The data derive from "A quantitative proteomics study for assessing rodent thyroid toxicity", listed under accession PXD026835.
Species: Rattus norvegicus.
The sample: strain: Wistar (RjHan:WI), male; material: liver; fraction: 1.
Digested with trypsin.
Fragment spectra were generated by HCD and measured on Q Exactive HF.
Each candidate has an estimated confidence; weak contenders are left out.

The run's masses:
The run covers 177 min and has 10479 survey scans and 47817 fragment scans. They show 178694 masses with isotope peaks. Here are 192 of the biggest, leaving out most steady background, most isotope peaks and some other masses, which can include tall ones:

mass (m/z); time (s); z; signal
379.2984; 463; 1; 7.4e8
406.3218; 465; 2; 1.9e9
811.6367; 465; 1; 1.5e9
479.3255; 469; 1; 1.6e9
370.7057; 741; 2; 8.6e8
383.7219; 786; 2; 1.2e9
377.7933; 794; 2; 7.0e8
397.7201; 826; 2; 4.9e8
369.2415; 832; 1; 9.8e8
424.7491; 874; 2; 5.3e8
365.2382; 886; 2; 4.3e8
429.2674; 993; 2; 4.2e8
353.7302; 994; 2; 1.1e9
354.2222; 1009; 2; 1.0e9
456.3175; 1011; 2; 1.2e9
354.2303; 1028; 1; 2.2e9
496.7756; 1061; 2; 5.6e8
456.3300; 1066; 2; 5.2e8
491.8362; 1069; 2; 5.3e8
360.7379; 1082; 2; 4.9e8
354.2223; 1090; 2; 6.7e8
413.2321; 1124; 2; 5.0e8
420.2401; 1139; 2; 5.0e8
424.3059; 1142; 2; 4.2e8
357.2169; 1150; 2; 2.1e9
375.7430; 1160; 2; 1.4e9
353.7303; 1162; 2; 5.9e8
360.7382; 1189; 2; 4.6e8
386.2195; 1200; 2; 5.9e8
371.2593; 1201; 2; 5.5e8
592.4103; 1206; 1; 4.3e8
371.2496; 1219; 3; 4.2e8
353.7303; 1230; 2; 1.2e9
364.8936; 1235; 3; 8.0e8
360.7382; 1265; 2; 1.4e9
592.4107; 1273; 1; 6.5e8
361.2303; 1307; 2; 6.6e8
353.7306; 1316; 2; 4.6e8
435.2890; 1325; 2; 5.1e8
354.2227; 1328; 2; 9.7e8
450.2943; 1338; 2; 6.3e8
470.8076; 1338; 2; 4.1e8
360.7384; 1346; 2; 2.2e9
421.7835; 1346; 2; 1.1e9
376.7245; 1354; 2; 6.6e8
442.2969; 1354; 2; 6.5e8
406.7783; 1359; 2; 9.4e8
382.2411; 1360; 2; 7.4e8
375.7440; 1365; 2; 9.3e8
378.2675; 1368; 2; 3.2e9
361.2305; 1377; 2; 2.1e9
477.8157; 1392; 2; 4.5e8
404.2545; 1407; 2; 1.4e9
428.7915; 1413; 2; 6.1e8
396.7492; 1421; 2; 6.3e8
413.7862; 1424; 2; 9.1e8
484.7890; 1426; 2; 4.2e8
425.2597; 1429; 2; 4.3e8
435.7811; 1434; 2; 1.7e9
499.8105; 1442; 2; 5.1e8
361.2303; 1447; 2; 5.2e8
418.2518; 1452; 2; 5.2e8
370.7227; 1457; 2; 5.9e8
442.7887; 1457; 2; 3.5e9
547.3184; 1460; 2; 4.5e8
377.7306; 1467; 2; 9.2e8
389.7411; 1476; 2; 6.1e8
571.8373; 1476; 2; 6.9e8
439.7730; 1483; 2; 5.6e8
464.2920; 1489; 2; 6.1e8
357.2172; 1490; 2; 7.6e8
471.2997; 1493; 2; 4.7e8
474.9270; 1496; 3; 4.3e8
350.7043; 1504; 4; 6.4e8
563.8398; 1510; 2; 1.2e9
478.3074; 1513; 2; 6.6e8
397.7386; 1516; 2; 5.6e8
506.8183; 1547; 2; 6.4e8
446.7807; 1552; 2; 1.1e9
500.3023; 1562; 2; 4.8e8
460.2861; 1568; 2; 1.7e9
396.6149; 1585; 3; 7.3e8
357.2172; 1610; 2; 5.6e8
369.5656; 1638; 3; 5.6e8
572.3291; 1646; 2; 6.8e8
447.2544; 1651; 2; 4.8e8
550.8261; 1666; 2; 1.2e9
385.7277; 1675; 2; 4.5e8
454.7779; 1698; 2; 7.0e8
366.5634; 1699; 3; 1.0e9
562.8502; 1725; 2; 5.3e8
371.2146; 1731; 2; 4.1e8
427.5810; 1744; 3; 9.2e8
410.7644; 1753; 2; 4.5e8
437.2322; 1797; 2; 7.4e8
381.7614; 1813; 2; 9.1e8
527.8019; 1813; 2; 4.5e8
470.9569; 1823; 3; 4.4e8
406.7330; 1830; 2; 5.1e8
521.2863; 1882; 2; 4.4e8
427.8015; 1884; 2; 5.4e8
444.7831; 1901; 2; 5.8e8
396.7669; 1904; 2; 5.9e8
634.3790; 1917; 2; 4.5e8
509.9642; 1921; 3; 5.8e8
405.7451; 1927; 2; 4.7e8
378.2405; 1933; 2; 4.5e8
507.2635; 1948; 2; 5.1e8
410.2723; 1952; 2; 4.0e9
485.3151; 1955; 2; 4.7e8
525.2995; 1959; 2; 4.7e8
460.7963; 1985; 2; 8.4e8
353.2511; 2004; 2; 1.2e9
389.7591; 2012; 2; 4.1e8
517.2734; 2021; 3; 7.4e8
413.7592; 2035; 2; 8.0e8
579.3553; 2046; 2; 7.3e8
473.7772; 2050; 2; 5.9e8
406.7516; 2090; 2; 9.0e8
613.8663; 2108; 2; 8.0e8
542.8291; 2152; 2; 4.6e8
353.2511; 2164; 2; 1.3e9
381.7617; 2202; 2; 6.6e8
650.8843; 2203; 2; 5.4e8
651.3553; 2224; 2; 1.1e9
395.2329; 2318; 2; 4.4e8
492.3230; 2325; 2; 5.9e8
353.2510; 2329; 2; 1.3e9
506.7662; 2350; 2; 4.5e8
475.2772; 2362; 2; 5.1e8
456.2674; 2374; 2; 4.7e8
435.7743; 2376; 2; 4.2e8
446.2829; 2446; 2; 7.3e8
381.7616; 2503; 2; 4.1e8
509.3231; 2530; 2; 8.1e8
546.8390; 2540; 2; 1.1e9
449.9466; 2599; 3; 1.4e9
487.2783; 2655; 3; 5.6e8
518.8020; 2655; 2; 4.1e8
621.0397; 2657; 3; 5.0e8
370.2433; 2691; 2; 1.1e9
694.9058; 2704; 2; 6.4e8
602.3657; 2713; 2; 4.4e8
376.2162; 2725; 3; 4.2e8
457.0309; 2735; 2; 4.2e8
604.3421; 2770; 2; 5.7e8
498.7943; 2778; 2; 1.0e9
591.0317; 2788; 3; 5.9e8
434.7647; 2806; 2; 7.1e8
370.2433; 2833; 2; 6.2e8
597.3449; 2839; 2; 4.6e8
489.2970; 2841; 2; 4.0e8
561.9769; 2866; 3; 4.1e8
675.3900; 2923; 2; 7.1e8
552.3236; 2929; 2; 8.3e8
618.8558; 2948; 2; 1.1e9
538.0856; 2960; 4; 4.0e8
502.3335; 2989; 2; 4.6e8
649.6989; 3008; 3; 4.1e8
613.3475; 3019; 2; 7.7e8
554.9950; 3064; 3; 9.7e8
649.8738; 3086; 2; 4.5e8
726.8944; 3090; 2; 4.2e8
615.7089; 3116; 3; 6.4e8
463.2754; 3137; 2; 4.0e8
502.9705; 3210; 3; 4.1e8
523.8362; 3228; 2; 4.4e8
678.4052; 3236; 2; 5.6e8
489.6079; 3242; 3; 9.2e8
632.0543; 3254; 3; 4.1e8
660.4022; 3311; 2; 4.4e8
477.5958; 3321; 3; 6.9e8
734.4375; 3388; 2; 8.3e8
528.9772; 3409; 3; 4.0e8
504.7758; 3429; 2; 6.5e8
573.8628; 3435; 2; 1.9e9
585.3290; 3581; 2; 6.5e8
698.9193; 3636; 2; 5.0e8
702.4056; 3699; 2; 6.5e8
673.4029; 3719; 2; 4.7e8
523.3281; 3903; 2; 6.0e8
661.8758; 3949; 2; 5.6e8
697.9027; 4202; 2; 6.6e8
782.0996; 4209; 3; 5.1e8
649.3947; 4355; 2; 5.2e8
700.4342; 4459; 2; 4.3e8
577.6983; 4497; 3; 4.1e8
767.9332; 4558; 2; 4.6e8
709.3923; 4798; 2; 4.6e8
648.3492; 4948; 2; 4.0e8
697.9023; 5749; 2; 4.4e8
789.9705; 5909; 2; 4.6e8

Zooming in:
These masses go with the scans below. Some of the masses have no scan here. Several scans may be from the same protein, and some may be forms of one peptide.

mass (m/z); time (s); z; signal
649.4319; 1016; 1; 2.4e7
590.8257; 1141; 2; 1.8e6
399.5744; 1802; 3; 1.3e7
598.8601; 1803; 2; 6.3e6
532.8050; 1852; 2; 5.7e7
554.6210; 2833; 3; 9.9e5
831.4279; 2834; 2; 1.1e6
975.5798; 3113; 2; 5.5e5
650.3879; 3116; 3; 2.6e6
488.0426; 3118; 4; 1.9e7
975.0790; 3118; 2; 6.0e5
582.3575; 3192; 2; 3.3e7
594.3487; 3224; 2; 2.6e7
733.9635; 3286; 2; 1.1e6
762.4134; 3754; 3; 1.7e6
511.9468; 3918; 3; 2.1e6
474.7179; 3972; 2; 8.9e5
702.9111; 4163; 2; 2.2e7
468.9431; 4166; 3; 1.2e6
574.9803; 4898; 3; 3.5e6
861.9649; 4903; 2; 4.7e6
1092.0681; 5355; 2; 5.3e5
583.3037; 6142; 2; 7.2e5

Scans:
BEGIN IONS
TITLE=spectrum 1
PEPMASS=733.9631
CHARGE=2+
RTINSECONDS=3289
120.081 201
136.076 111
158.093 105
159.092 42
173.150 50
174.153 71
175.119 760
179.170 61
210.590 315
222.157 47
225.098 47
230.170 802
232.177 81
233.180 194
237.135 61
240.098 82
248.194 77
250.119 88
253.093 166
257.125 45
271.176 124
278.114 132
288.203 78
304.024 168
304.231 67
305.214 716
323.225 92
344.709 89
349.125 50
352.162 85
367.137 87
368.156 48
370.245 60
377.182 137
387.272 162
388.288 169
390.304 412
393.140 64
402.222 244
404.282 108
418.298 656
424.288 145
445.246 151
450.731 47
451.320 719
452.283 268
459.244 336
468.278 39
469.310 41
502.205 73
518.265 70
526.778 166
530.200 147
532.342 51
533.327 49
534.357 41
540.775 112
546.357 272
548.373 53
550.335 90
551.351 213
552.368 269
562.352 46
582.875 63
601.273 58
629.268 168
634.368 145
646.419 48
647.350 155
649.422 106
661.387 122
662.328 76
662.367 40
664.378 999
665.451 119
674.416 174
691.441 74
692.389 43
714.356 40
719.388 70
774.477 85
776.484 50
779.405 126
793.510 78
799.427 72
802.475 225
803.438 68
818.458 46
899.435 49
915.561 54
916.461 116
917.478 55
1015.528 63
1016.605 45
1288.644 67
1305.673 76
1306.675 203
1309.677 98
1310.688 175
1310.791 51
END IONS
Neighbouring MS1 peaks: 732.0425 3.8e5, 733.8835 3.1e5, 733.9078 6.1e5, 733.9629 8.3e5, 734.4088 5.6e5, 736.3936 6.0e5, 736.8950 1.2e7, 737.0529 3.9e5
Candidates, best first:
1. [+304.2071]-IQQQLTK[+304.2071]	very high
Ion assignments: intact tag 305.21 | a1 390.30 | b1 418.30 | y1 451.32 | y5-H2O^2 452.28 | y2-H2O 534.36 | b2 546.36 | y2 552.37 | a3 646.42 | y3 665.45 | b3 674.42 | a4 774.48 | y4-NH3 776.48 | y4 793.51 | b4 802.48 | b5 915.56 | b6 1016.61
Probable second peptide in the scan: [+304.2071]-FVHDNYVIR (2+), giving y1 175.12 | y2 288.20 | y3 387.27 | y4 550.34 | b2 551.35 | y5 664.38 | y6 779.41 | b4 803.44 | y7 916.46 | b5 917.48 | y8 1015.53

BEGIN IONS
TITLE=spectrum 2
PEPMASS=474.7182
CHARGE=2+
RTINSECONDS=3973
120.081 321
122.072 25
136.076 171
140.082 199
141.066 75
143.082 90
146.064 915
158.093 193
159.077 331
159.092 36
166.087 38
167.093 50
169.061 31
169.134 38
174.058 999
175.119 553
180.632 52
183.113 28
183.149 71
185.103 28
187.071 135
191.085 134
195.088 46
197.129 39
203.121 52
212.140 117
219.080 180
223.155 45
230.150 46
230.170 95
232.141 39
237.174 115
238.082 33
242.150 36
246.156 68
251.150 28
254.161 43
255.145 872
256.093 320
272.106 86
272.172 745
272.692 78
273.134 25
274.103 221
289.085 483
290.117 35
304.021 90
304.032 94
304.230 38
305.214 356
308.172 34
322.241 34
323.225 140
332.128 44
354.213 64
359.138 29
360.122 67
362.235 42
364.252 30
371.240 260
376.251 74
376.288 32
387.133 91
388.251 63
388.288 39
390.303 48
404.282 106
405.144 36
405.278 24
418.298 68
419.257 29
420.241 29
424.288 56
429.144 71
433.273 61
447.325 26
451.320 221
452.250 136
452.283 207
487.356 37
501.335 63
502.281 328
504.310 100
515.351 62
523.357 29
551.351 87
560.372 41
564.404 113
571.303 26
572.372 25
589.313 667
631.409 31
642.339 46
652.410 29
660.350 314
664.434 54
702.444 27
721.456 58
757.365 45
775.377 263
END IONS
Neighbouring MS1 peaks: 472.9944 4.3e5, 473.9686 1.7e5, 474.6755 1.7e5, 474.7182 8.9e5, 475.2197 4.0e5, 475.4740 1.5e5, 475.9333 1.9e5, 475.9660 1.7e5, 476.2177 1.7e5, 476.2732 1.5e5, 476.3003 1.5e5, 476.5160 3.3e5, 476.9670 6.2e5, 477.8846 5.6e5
Candidates, best first:
1. [+42.0106]-MDASMVPR	very high
Ion assignments: AS-H2O internal 141.07 | a1 146.06 | y1-NH3 158.09 | AS internal 159.08 | VP-CO internal 169.13 | b1 174.06 | y1 175.12 | DA internal 187.07 | SM-CO internal 191.09 | VP internal 197.13 | SM internal 219.08 | y2-H2O 254.16 | y2-NH3 255.15 | DAS-H2O internal 256.09 | ASM-H2O internal 272.11 | y2 272.17 | DAS internal 274.10 | b2 289.09 | ASM internal 290.12 | a3 332.13 | y3-NH3 354.21 | b3 360.12 | y3 371.24 | DASM internal 405.14 | b4-H2O 429.14 | y4 502.28 | y5-H2O 571.30 | y5 589.31 | y6-H2O 642.34 | y6 660.35 | y7-H2O 757.37 | y7 775.38

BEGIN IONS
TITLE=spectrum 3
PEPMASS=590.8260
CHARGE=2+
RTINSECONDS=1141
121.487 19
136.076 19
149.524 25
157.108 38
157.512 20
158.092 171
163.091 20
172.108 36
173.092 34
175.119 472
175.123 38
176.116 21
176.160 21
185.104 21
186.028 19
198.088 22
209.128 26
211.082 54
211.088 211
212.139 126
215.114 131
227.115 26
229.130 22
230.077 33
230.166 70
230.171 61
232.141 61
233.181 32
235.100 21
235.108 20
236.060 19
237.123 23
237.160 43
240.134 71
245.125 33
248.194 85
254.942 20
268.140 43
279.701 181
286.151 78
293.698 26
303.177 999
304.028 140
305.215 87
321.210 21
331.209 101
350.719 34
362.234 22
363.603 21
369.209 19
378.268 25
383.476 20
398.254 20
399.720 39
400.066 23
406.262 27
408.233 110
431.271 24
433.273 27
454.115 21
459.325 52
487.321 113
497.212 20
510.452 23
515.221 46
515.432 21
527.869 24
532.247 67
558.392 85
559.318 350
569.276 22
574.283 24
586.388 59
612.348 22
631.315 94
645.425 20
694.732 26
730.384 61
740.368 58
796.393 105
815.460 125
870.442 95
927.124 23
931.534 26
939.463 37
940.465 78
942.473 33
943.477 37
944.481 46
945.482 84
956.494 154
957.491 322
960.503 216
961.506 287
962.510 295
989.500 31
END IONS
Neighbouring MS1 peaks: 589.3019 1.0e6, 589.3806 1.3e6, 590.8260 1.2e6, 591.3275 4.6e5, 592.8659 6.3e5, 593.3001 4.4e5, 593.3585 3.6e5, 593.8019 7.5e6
Candidates, best first: not identified

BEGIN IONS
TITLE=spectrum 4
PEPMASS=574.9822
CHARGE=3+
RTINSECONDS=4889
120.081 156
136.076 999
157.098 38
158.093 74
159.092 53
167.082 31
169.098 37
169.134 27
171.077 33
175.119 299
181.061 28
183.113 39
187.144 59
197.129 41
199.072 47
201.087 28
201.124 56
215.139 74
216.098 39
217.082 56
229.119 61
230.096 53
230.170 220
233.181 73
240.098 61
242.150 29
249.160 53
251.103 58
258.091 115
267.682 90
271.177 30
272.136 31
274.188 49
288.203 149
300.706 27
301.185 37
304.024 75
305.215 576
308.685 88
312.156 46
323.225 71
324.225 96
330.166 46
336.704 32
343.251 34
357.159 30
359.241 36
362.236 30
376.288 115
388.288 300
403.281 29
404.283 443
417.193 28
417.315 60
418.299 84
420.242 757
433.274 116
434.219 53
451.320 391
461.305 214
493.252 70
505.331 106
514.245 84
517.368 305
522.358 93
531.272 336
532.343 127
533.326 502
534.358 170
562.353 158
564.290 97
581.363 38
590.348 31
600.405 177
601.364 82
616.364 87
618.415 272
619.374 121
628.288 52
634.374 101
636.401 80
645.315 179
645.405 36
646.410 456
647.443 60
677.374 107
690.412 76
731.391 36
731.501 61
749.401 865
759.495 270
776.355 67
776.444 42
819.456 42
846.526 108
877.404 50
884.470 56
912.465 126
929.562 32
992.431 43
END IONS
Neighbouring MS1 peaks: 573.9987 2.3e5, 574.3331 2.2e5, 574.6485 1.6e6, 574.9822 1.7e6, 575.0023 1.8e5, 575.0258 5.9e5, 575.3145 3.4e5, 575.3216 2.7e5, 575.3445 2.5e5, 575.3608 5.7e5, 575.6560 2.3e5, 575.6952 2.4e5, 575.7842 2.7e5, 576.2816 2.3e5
Candidates, best first:
1. [+304.2071]-VLTLDTMNPC[+57.0215]VR	high
Ion assignments: y1-NH3 158.09 | y1 175.12 | y2 274.19 | intact tag 305.22 | TLD-H2O internal 312.16 | TLD internal 330.17 | PC[+57.0215]V internal 357.16 | a1 376.29 | b1 404.28 | y3-NH3 417.19 | y3 434.22 | y4-NH3 514.25 | b2 517.37 | y4 531.27 | b3-H2O 600.41 | b3 618.42 | y5-NH3 628.29 | y5 645.32 | b4 731.50 | y6 776.36 | b5 846.53 | y7 877.40 | b6-H2O 929.56 | y8 992.43

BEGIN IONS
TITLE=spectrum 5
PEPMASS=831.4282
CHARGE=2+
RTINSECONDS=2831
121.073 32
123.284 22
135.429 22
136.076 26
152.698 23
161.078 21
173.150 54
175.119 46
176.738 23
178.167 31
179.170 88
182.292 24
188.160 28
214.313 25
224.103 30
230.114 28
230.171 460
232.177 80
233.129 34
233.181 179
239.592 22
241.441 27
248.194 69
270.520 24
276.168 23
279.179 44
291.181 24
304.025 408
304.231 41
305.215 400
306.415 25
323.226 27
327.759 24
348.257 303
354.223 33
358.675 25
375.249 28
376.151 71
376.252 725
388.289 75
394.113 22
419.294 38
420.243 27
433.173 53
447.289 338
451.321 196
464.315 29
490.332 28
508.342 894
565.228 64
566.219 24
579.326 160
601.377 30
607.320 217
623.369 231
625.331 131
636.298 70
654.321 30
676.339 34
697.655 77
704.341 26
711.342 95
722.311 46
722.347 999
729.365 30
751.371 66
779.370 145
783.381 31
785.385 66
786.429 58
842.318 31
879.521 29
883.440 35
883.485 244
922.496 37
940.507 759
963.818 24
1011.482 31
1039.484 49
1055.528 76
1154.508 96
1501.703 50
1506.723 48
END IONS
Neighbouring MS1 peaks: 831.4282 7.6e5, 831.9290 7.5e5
Candidates, best first:
1. [+304.2071]-AAC[+57.0215]N[+0.9840]GPYDGK[+304.2071]	very high
Ion assignments: imm Y 136.08 | intact tag 305.22 | a1 348.26 | PYD internal 376.15 | b1 376.25 | a2 419.29 | N[+0.9840]GPY internal 433.17 | b2 447.29 | y1 451.32 | y2-H2O 490.33 | y2 508.34 | a3 579.33 | b3 607.32 | y3 623.37 | b4-H2O 704.34 | b4 722.35 | a5 751.37 | b5 779.37 | y4 786.43 | y5 883.49 | y6-H2O 922.50 | y6 940.51 | b7 1039.48 | y7 1055.53 | b8 1154.51

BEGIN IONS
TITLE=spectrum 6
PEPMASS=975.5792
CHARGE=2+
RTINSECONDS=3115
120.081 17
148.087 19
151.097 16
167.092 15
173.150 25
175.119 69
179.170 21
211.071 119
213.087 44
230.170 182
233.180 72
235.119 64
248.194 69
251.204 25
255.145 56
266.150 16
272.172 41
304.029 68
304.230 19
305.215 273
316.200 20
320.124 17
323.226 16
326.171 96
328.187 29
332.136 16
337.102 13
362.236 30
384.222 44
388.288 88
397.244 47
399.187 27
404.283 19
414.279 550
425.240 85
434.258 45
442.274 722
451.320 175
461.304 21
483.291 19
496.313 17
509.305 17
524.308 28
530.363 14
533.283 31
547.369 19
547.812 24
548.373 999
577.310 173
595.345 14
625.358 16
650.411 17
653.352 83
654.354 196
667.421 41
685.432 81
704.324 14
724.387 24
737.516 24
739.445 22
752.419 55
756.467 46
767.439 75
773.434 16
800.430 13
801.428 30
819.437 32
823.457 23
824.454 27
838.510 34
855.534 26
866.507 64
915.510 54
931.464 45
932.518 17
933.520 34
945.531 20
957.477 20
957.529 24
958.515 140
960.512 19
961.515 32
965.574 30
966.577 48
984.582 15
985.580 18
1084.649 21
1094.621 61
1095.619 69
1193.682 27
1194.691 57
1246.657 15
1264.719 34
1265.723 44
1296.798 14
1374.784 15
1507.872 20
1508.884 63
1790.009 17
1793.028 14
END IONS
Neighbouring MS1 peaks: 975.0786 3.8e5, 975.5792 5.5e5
Candidates, best first:
1. [+304.2071]-HPDLVVEVAHPK[+304.2071] picked at isotope +1	very high
Ion assignments: PD internal 213.09 | HP internal 235.12 | intact tag 305.22 | PDL internal 326.17 | DLV internal 328.19 | a1 414.28 | PDLV internal 425.24 | b1 442.27 | y1 451.32 | b6^2 483.29 | PDLVV internal 524.31 | y2-H2O 530.36 | b7^2 547.81 | y2 548.37 | PDLVVE internal 653.35 | b3 654.35 | y3-H2O 667.42 | y3 685.43 | y4-NH3 739.45 | y4 756.47 | b4 767.44 | y5-NH3 838.51 | y5 855.53 | b5 866.51 | b6 965.57 | b6 iso1 966.58 | y6 984.58 | y6 iso1 985.58 | b7 1094.62 | b7 iso1 1095.62 | b8 1193.68 | b8 iso1 1194.69 | b9 1264.72 | b9 iso1 1265.72 | y11 1507.87 | y11 iso1 1508.88

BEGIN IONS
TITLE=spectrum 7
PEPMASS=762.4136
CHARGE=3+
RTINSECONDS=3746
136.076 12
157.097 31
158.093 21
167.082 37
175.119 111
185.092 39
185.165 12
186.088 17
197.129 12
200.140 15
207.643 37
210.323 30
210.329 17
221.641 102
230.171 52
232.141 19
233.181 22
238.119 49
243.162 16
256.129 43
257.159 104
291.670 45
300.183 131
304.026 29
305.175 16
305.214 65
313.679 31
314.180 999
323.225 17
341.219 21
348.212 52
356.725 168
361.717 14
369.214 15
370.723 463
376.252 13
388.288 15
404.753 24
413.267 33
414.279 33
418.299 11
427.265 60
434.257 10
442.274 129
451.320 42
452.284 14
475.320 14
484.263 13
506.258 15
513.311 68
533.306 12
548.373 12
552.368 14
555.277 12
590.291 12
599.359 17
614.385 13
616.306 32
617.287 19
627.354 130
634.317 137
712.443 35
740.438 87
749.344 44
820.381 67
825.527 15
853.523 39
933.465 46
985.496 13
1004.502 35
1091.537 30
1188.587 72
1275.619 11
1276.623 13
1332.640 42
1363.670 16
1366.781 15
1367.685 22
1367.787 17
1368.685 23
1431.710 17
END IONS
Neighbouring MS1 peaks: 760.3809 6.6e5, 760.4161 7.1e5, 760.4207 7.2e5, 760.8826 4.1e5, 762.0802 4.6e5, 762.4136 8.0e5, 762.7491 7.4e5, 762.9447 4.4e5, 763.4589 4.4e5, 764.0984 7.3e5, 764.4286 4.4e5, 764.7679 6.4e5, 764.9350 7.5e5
Candidates, best first:
1. [+304.2071]-HANLLVGSPSALADQTTER picked at isotope +1	very high
Ion assignments: VG internal 157.10 | y1-NH3 158.09 | SP-H2O internal 167.08 | y1 175.12 | SP internal 185.09 | AN internal 186.09 | b1^2 221.64 | PSA-H2O internal 238.12 | PSA internal 256.13 | b2^2 257.16 | b3-H2O^2 305.18 | intact tag 305.21 | b3^2 314.18 | NLL internal 341.22 | b4-H2O^2 361.72 | PSAL internal 369.21 | b4^2 370.72 | a1 414.28 | b5^2 427.27 | b1 442.27 | y4 506.26 | b2 513.31 | PSALAD internal 555.28 | a3 599.36 | y5-H2O 616.31 | y5-NH3 617.29 | b3 627.35 | y5 634.32 | a4 712.44 | b4 740.44 | y6 749.34 | y7 820.38 | a5 825.53 | b5 853.52 | y8 933.47 | y9 1004.50 | y10 1091.54 | y11 1188.59 | y12 1275.62 | y12 iso1 1276.62 | y13 1332.64 | y14 1431.71

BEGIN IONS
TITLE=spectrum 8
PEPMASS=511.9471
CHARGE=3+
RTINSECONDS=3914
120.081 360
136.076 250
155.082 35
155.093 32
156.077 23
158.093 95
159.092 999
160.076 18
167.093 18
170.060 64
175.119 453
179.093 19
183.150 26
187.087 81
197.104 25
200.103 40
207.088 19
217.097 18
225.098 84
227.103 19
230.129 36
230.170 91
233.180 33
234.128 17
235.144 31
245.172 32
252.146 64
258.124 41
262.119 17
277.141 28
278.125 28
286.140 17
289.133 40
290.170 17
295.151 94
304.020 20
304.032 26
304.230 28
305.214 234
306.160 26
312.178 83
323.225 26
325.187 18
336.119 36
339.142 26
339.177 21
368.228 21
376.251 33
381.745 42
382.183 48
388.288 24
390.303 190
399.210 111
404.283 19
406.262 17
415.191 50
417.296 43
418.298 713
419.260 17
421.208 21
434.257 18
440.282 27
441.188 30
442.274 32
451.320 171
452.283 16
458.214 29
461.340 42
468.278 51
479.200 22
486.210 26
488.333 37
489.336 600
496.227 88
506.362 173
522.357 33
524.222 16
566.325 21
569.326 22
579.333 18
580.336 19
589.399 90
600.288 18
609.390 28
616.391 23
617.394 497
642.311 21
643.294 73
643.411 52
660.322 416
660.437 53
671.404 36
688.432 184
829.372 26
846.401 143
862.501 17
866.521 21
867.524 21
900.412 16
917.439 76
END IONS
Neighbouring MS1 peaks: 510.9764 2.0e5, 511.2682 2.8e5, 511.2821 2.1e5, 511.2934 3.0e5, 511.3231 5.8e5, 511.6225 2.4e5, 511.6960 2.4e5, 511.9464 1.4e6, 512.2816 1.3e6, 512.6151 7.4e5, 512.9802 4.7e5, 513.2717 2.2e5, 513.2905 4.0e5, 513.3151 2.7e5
Candidates, best first:
1. [+304.2071]-LAQAWFNSHR	very high
Ion assignments: imm F 120.08 | y1-NH3 158.09 | imm W 159.09 | y1 175.12 | SH-CO internal 197.10 | AQ internal 200.10 | SH-H2O internal 207.09 | SH internal 225.10 | AW-CO internal 230.13 | AW internal 258.12 | FN internal 262.12 | y2-NH3 295.15 | intact tag 305.21 | y2 312.18 | NSH internal 339.14 | y3-NH3 382.18 | a1 390.30 | y3 399.21 | y6-NH3^2 415.19 | b1 418.30 | a2 461.34 | FNSH internal 486.21 | b2 489.34 | y4-NH3 496.23 | a3 589.40 | b3 617.39 | y5-H2O 642.31 | y5-NH3 643.29 | y5 660.32 | a4 660.44 | b4-NH3 671.40 | b4 688.43 | y6-NH3 829.37 | y6 846.40 | y7-NH3 900.41 | y7 917.44

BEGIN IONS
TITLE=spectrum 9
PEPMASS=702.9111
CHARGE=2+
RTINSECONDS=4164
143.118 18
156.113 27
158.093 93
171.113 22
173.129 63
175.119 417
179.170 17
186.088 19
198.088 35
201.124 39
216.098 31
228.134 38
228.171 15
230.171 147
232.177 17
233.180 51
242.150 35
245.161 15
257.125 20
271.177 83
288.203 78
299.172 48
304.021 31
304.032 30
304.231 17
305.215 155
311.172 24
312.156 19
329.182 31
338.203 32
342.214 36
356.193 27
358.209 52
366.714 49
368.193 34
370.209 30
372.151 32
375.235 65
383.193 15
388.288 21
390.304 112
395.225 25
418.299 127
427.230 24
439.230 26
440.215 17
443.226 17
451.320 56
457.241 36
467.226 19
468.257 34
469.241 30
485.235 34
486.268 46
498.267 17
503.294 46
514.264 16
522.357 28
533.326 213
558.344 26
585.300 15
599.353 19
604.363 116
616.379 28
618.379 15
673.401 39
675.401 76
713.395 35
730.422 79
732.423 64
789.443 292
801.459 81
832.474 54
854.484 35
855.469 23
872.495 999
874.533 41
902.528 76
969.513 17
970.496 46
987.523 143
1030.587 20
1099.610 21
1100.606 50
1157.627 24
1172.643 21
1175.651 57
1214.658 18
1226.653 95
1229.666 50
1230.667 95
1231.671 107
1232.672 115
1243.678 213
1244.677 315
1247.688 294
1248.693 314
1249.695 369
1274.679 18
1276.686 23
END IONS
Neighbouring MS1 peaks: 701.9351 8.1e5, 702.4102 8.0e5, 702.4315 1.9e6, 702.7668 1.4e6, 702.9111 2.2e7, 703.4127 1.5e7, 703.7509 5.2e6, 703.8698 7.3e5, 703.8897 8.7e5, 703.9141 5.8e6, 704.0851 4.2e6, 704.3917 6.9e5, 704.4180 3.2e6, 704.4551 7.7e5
Candidates, best first:
1. [+304.2071]-LDAAGGLQSLR	very high
Ion assignments: GL-CO internal 143.12 | y1-NH3 158.09 | GL internal 171.11 | SL-CO internal 173.13 | y1 175.12 | AGG internal 186.09 | QS-H2O internal 198.09 | SL internal 201.12 | QS internal 216.10 | GGL internal 228.13 | LQ internal 242.15 | AAGG internal 257.13 | y2-NH3 271.18 | y2 288.20 | GLQ internal 299.17 | intact tag 305.22 | LQS-H2O internal 311.17 | LQS internal 329.18 | GGLQ internal 356.19 | y3-NH3 358.21 | y3 375.24 | a1 390.30 | b1 418.30 | y4-NH3 486.27 | y4 503.29 | b2 533.33 | y5-NH3 599.35 | b3 604.36 | y5 616.38 | y6 673.40 | b4 675.40 | y7-NH3 713.40 | y7 730.42 | b5 732.42 | b6 789.44 | y8 801.46 | y9-H2O 854.48 | y9-NH3 855.47 | y9 872.50 | a7 874.53 | b7 902.53 | y10-H2O 969.51 | y10-NH3 970.50 | y10 987.52 | b8 1030.59 | b9-H2O 1099.61

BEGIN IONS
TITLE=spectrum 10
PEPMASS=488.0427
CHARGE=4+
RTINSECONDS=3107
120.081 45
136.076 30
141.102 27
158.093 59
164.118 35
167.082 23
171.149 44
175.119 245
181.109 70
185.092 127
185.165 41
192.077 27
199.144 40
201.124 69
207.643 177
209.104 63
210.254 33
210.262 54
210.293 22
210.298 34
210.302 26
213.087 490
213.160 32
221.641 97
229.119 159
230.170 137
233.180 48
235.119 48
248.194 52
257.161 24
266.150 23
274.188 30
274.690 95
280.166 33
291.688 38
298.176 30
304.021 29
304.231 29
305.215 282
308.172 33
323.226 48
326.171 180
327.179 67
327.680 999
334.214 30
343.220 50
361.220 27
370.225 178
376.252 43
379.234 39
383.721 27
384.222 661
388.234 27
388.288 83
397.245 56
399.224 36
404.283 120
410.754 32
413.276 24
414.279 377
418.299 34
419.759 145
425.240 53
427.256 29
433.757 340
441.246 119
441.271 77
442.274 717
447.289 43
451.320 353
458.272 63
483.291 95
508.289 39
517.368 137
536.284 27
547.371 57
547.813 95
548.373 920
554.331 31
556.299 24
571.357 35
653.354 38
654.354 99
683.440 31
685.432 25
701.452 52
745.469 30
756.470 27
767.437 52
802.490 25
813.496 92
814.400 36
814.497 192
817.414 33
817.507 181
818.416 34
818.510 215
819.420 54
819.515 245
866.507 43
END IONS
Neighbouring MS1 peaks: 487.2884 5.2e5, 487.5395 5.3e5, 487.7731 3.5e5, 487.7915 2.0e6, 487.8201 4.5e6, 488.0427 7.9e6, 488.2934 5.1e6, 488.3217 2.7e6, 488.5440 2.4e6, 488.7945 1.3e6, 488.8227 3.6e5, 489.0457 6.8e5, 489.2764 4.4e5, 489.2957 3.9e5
Candidates, best first:
1. [+304.2071]-HPDLVVEVAHPK[+304.2071]	very high
Ion assignments: VV-CO internal 171.15 | AH-CO internal 181.11 | PD-CO internal 185.09 | LV-CO internal 185.17 | VV internal 199.14 | DL-CO internal 201.12 | AH internal 209.10 | PD internal 213.09 | LV internal 213.16 | b1^2 221.64 | DL internal 229.12 | HP internal 235.12 | y2^2 274.69 | intact tag 305.22 | VAH internal 308.17 | PDL internal 326.17 | b3^2 327.68 | y3^2 343.22 | y4-NH3^2 370.23 | b4^2 384.22 | VEVA internal 399.22 | a1 414.28 | y5-NH3^2 419.76 | PDLV internal 425.24 | DLVV internal 427.26 | b5^2 433.76 | LVVE internal 441.27 | b1 442.27 | y1 451.32 | b6^2 483.29 | b7^2 547.81 | y2 548.37 | PDLVVE internal 653.35 | b3 654.35 | y3 685.43 | y4 756.47 | b4 767.44 | b5 866.51

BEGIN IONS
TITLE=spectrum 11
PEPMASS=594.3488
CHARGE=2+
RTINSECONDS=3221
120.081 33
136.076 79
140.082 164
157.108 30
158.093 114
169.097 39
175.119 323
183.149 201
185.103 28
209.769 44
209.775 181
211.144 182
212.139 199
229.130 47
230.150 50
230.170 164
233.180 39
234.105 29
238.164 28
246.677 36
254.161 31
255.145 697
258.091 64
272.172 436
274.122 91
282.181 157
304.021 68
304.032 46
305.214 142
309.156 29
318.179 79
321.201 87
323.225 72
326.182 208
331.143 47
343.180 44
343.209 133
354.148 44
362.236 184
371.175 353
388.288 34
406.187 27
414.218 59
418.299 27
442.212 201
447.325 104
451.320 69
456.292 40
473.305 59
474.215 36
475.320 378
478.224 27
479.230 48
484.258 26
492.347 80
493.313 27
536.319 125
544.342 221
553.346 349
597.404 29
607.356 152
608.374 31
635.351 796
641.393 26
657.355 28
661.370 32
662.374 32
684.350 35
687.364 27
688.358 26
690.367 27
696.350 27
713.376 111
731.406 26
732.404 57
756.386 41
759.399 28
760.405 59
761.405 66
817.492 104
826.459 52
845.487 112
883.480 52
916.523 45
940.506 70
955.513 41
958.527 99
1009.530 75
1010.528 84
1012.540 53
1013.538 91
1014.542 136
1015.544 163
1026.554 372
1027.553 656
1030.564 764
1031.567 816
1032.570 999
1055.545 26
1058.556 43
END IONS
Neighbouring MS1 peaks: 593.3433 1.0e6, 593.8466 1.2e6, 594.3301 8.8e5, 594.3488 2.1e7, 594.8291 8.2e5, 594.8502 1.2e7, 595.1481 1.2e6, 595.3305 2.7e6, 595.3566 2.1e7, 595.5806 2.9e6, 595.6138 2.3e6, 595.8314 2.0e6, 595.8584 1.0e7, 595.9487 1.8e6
Candidates, best first:
1. [+304.2071]-GLC[+57.0215]PLAPR	very high
Ion assignments: y1-H2O 157.11 | y1-NH3 158.09 | y1 175.12 | y2-H2O 254.16 | y2-NH3 255.15 | y2 272.17 | PLA internal 282.18 | intact tag 305.21 | y3-NH3 326.18 | y3 343.21 | b1 362.24 | LC[+57.0215]P internal 371.18 | C[+57.0215]PLA internal 442.21 | a2 447.33 | y4 456.29 | b2 475.32 | LC[+57.0215]PL internal 484.26 | y5-NH3 536.32 | y5 553.35 | a3 607.36 | b3 635.35 | y6-NH3 696.35 | y6 713.38 | b4 732.40 | a5 817.49 | y7 826.46 | b5 845.49 | b6 916.52

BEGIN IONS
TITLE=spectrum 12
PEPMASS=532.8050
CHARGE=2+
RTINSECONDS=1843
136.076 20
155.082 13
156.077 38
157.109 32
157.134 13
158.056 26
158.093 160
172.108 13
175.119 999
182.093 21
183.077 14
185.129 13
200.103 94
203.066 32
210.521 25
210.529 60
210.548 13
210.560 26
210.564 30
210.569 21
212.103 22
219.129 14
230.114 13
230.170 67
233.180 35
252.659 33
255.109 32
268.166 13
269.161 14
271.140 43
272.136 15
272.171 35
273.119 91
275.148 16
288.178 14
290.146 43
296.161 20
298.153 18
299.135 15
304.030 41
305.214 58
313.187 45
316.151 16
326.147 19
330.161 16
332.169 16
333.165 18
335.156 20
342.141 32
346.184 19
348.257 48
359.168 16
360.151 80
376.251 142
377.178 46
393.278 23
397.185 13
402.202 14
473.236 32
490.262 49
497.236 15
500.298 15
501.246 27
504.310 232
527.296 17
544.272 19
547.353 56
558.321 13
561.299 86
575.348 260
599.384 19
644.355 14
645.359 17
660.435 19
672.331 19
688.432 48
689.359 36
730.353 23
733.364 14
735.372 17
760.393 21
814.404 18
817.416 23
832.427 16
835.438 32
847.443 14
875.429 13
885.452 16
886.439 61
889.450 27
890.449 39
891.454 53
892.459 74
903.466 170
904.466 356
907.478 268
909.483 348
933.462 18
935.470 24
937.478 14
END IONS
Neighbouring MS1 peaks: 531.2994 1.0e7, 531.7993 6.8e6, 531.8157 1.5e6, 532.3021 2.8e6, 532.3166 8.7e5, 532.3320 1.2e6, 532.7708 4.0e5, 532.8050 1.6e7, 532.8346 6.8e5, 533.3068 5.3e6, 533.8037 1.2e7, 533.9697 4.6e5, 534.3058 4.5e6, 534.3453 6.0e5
Candidates, best first:
1. [+304.2071]-AQALSDR	very high
Ion assignments: y1-H2O 157.11 | AL-CO internal 157.13 | y1-NH3 158.09 | QA-CO internal 172.11 | y1 175.12 | AL internal 185.13 | QA internal 200.10 | SD internal 203.07 | y2-H2O 272.14 | y2-NH3 273.12 | y2 290.15 | intact tag 305.21 | QAL internal 313.19 | LSD internal 316.15 | a1 348.26 | y3-H2O 359.17 | y3-NH3 360.15 | b1 376.25 | y3 377.18 | y4-NH3 473.24 | y4 490.26 | b2 504.31 | y5-NH3 544.27 | a3 547.35 | b3-NH3 558.32 | y5 561.30 | b3 575.35 | a4 660.44 | y6-NH3 672.33 | b4 688.43 | y6 689.36

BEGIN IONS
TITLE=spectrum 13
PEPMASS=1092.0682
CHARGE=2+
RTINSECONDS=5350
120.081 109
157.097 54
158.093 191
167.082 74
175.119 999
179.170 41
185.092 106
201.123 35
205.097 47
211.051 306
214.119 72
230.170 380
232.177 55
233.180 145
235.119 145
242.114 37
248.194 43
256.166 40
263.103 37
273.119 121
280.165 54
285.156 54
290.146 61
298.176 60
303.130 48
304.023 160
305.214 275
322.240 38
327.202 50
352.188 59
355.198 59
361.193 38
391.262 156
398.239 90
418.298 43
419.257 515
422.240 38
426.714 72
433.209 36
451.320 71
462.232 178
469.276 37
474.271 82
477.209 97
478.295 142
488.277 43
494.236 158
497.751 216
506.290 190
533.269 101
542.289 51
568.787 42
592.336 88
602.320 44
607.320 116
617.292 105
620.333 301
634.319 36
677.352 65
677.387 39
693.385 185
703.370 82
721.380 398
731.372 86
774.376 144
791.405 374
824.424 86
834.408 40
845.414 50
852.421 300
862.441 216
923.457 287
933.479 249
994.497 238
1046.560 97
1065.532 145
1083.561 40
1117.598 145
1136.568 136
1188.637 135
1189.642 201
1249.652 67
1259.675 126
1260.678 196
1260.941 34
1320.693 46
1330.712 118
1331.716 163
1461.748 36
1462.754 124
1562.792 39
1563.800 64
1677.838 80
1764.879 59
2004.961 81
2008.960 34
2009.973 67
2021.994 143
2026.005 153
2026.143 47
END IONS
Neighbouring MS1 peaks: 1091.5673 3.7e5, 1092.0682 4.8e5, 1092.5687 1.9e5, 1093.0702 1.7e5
Candidates, best first:
1. [+304.2071]-NSNTMAAAALAAPSLGFDR picked at isotope +1	very high
Ion assignments: imm F 120.08 | PS-CO internal 157.10 | y1-NH3 158.09 | PS-H2O internal 167.08 | y1 175.12 | PS internal 185.09 | SL internal 201.12 | GF internal 205.10 | AAA internal 214.12 | AAL internal 256.17 | FD internal 263.10 | y2-NH3 273.12 | PSL-H2O internal 280.17 | AAAA internal 285.16 | y2 290.15 | PSL internal 298.18 | SNT internal 303.13 | intact tag 305.21 | AAAL internal 327.20 | PSLG internal 355.20 | a1 391.26 | b1 419.26 | LGFD internal 433.21 | y4-NH3 477.21 | a2 478.30 | b2-H2O 488.28 | y4 494.24 | b2 506.29 | a3 592.34 | b3-H2O 602.32 | y5 607.32 | PSLGFD internal 617.29 | b3 620.33 | a4 693.39 | b4-H2O 703.37 | b4 721.38 | y7-NH3 774.38 | y7 791.41 | a5 824.42 | b5-H2O 834.41 | y8-NH3 845.41 | b5 852.42 | y8 862.44 | b6 923.46 | y9 933.48 | b7 994.50 | y10 1046.56 | b8 1065.53 | y11 1117.60 | b9 1136.57 | y12 1188.64 | y12 iso1 1189.64 | b10 1249.65 | y13 1259.68 | y13 iso1 1260.68 | b11 1320.69 | y14 1330.71 | y14 iso1 1331.72 | y15 1461.75 | y15 iso1 1462.75 | y16 1562.79 | y16 iso1 1563.80

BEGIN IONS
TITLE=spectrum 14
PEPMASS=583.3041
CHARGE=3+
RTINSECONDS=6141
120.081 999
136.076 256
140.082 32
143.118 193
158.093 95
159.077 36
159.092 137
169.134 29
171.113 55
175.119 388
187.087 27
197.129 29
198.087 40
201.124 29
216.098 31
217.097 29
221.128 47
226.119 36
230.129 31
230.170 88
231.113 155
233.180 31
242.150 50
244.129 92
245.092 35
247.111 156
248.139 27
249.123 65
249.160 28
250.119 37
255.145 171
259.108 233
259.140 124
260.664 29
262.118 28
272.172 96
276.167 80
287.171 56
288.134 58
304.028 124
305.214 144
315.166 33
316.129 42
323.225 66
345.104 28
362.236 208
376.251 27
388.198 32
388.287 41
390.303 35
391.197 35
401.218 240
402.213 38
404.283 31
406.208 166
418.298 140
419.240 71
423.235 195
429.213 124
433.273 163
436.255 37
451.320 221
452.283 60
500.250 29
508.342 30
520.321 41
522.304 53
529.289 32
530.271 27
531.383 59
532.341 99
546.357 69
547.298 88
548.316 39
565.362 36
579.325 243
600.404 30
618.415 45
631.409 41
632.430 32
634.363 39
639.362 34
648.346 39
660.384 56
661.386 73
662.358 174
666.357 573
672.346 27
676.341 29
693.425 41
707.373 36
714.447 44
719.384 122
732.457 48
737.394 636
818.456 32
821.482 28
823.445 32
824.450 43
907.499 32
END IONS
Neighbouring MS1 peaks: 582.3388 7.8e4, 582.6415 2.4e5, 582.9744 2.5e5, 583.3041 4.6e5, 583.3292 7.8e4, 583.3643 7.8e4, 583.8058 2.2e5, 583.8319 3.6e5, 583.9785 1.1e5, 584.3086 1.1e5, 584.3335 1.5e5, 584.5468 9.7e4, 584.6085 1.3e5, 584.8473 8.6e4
Candidates, best first:
1. [+304.2071]-GWNFN[+0.9840]YLQFPR picked at isotope +1	high
Ion assignments: imm F 120.08 | imm Y 136.08 | y1-NH3 158.09 | imm W 159.09 | y1 175.12 | y2-NH3 255.15 | y2 272.17 | intact tag 305.21 | b1 362.24 | y3-NH3 402.21 | y3 419.24 | a2 520.32 | y4-H2O 529.29 | y4-NH3 530.27 | y4 547.30 | b2 548.32 | a3 634.36 | y5 660.38 | y5 iso1 661.39 | b3 662.36 | y6 823.45 | y6 iso1 824.45

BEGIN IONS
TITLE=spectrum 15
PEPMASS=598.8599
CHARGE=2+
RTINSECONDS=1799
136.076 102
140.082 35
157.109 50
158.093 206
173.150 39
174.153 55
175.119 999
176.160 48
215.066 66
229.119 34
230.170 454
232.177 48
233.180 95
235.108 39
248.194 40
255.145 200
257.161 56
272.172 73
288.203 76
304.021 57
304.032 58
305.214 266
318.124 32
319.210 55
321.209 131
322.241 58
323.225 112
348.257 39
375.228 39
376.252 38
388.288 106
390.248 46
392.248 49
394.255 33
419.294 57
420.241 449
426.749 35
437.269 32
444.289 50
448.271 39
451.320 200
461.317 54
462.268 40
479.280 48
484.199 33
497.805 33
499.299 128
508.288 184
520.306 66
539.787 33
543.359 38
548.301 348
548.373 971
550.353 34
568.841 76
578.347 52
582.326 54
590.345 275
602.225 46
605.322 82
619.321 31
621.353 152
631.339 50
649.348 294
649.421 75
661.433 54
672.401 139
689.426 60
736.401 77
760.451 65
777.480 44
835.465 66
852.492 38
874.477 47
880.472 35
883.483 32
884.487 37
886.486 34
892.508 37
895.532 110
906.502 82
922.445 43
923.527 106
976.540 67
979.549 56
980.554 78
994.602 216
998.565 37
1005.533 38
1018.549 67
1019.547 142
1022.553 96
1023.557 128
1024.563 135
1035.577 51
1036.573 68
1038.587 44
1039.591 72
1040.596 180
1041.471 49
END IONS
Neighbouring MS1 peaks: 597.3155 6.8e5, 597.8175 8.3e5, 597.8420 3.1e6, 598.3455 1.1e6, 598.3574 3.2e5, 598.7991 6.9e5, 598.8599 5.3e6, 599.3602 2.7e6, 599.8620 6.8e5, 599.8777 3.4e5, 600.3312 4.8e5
Candidates, best first:
1. [+304.2071]-RVEYAVR	high
Ion assignments: imm Y 136.08 | y1-H2O 157.11 | y1-NH3 158.09 | y1 175.12 | y2-NH3 257.16 | intact tag 305.21 | b4^2 426.75 | b1 461.32 | b5^2 462.27 | y4 508.29 | b2-NH3 543.36 | parent-NH3^2 590.35 | y5-H2O 619.32 | a3 661.43 | b3-NH3 672.40 | b3 689.43 | y6 736.40 | b4-NH3 835.47 | b4 852.49 | a5 895.53 | b5-NH3 906.50 | b5 923.53

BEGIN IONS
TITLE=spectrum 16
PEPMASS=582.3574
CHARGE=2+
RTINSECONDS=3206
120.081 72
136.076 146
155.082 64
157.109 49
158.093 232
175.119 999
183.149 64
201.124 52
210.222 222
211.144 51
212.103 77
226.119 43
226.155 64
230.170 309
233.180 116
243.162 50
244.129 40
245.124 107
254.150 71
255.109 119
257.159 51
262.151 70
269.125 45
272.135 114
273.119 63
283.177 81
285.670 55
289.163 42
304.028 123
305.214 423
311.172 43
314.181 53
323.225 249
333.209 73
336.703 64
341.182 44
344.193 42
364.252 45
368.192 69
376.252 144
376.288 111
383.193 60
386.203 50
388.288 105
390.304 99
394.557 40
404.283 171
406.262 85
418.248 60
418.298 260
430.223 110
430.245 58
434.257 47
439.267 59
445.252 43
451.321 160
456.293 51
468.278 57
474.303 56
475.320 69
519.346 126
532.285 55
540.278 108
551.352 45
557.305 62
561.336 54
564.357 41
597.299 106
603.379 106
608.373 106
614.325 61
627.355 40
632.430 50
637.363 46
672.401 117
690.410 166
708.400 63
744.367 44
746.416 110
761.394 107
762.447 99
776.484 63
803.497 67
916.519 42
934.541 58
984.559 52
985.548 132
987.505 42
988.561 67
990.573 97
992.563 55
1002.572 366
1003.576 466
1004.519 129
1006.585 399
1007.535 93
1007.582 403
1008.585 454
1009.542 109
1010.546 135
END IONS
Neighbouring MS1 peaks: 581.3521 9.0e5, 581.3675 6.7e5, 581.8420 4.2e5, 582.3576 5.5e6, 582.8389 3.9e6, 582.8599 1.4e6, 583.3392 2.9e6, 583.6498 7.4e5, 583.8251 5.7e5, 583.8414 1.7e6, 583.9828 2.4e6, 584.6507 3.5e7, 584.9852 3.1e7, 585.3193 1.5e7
Candidates, best first:
1. [+304.2071]-LGQSLVSR	very high
Ion assignments: y1-H2O 157.11 | y1-NH3 158.09 | y1 175.12 | y2-NH3 245.12 | GQS-H2O internal 255.11 | y2 262.15 | GQS internal 273.12 | intact tag 305.21 | y3-NH3 344.19 | GQSL internal 386.20 | a1 390.30 | b1 418.30 | y4-H2O 456.29 | y4 474.30 | b2 475.32 | y5 561.34 | b3 603.38 | b4-H2O 672.40 | b4 690.41 | y7 746.42 | b5 803.50

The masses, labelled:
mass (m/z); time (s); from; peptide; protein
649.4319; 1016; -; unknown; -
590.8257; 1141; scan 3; unknown; -
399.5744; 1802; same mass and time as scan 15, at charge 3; [+304.2071]-RVEYAVR; Gpt
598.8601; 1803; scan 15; [+304.2071]-RVEYAVR; Gpt
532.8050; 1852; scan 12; [+304.2071]-AQALSDR; Apoe
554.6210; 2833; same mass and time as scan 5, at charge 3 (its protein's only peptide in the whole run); [+304.2071]-AAC[+57.0215]N[+0.9840]GPYDGK[+304.2071]; Glod4 (rests on one peptide)
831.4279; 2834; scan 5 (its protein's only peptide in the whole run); [+304.2071]-AAC[+57.0215]N[+0.9840]GPYDGK[+304.2071]; Glod4 (rests on one peptide)
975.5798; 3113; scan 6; [+304.2071]-HPDLVVEVAHPK[+304.2071] picked at isotope +1; Aspdh
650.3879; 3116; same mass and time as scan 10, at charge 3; [+304.2071]-HPDLVVEVAHPK[+304.2071]; Aspdh
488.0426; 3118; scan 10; [+304.2071]-HPDLVVEVAHPK[+304.2071]; Aspdh
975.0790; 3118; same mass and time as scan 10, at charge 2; [+304.2071]-HPDLVVEVAHPK[+304.2071]; Aspdh
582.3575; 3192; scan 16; [+304.2071]-LGQSLVSR; Aspdh
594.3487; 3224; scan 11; [+304.2071]-GLC[+57.0215]PLAPR; Aspdh
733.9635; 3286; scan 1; [+304.2071]-IQQQLTK[+304.2071]; Sgpl1
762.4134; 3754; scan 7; [+304.2071]-HANLLVGSPSALADQTTER picked at isotope +1; Aspdh
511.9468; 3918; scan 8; [+304.2071]-LAQAWFNSHR; Ccdc47
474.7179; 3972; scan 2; [+42.0106]-MDASMVPR; Aspdh
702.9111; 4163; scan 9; [+304.2071]-LDAAGGLQSLR; Aspdh
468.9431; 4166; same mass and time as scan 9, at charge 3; [+304.2071]-LDAAGGLQSLR; Aspdh
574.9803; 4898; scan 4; [+304.2071]-VLTLDTMNPC[+57.0215]VR; Gpt
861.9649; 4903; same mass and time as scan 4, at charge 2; [+304.2071]-VLTLDTMNPC[+57.0215]VR; Gpt
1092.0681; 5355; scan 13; [+304.2071]-NSNTMAAAALAAPSLGFDR picked at isotope +1; Aspdh
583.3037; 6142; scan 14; [+304.2071]-GWNFN[+0.9840]YLQFPR picked at isotope +1; Sgpl1

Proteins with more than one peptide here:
- Scans 1 and 14: 2 peptides of Sphingosine-1-phosphate lyase 1 (Sgpl1, Q8CHN6). These scans cover residues 88-94 and 471-481 of its 568 residues.
- Scans 2, 6, 7, 9, 10, 11, 13 and 16: 7 peptides of Aspartate dehydrogenase domain-containing protein (Aspdh, Q5I0J9). These scans cover residues 1-8, 21-28, 71-82, 94-112, 141-151 and 186-212 of its 297 residues.
- Scans 4 and 15: 2 peptides of Alanine aminotransferase 1 (Gpt, P25409). These scans cover residues 20-38 of its 496 residues.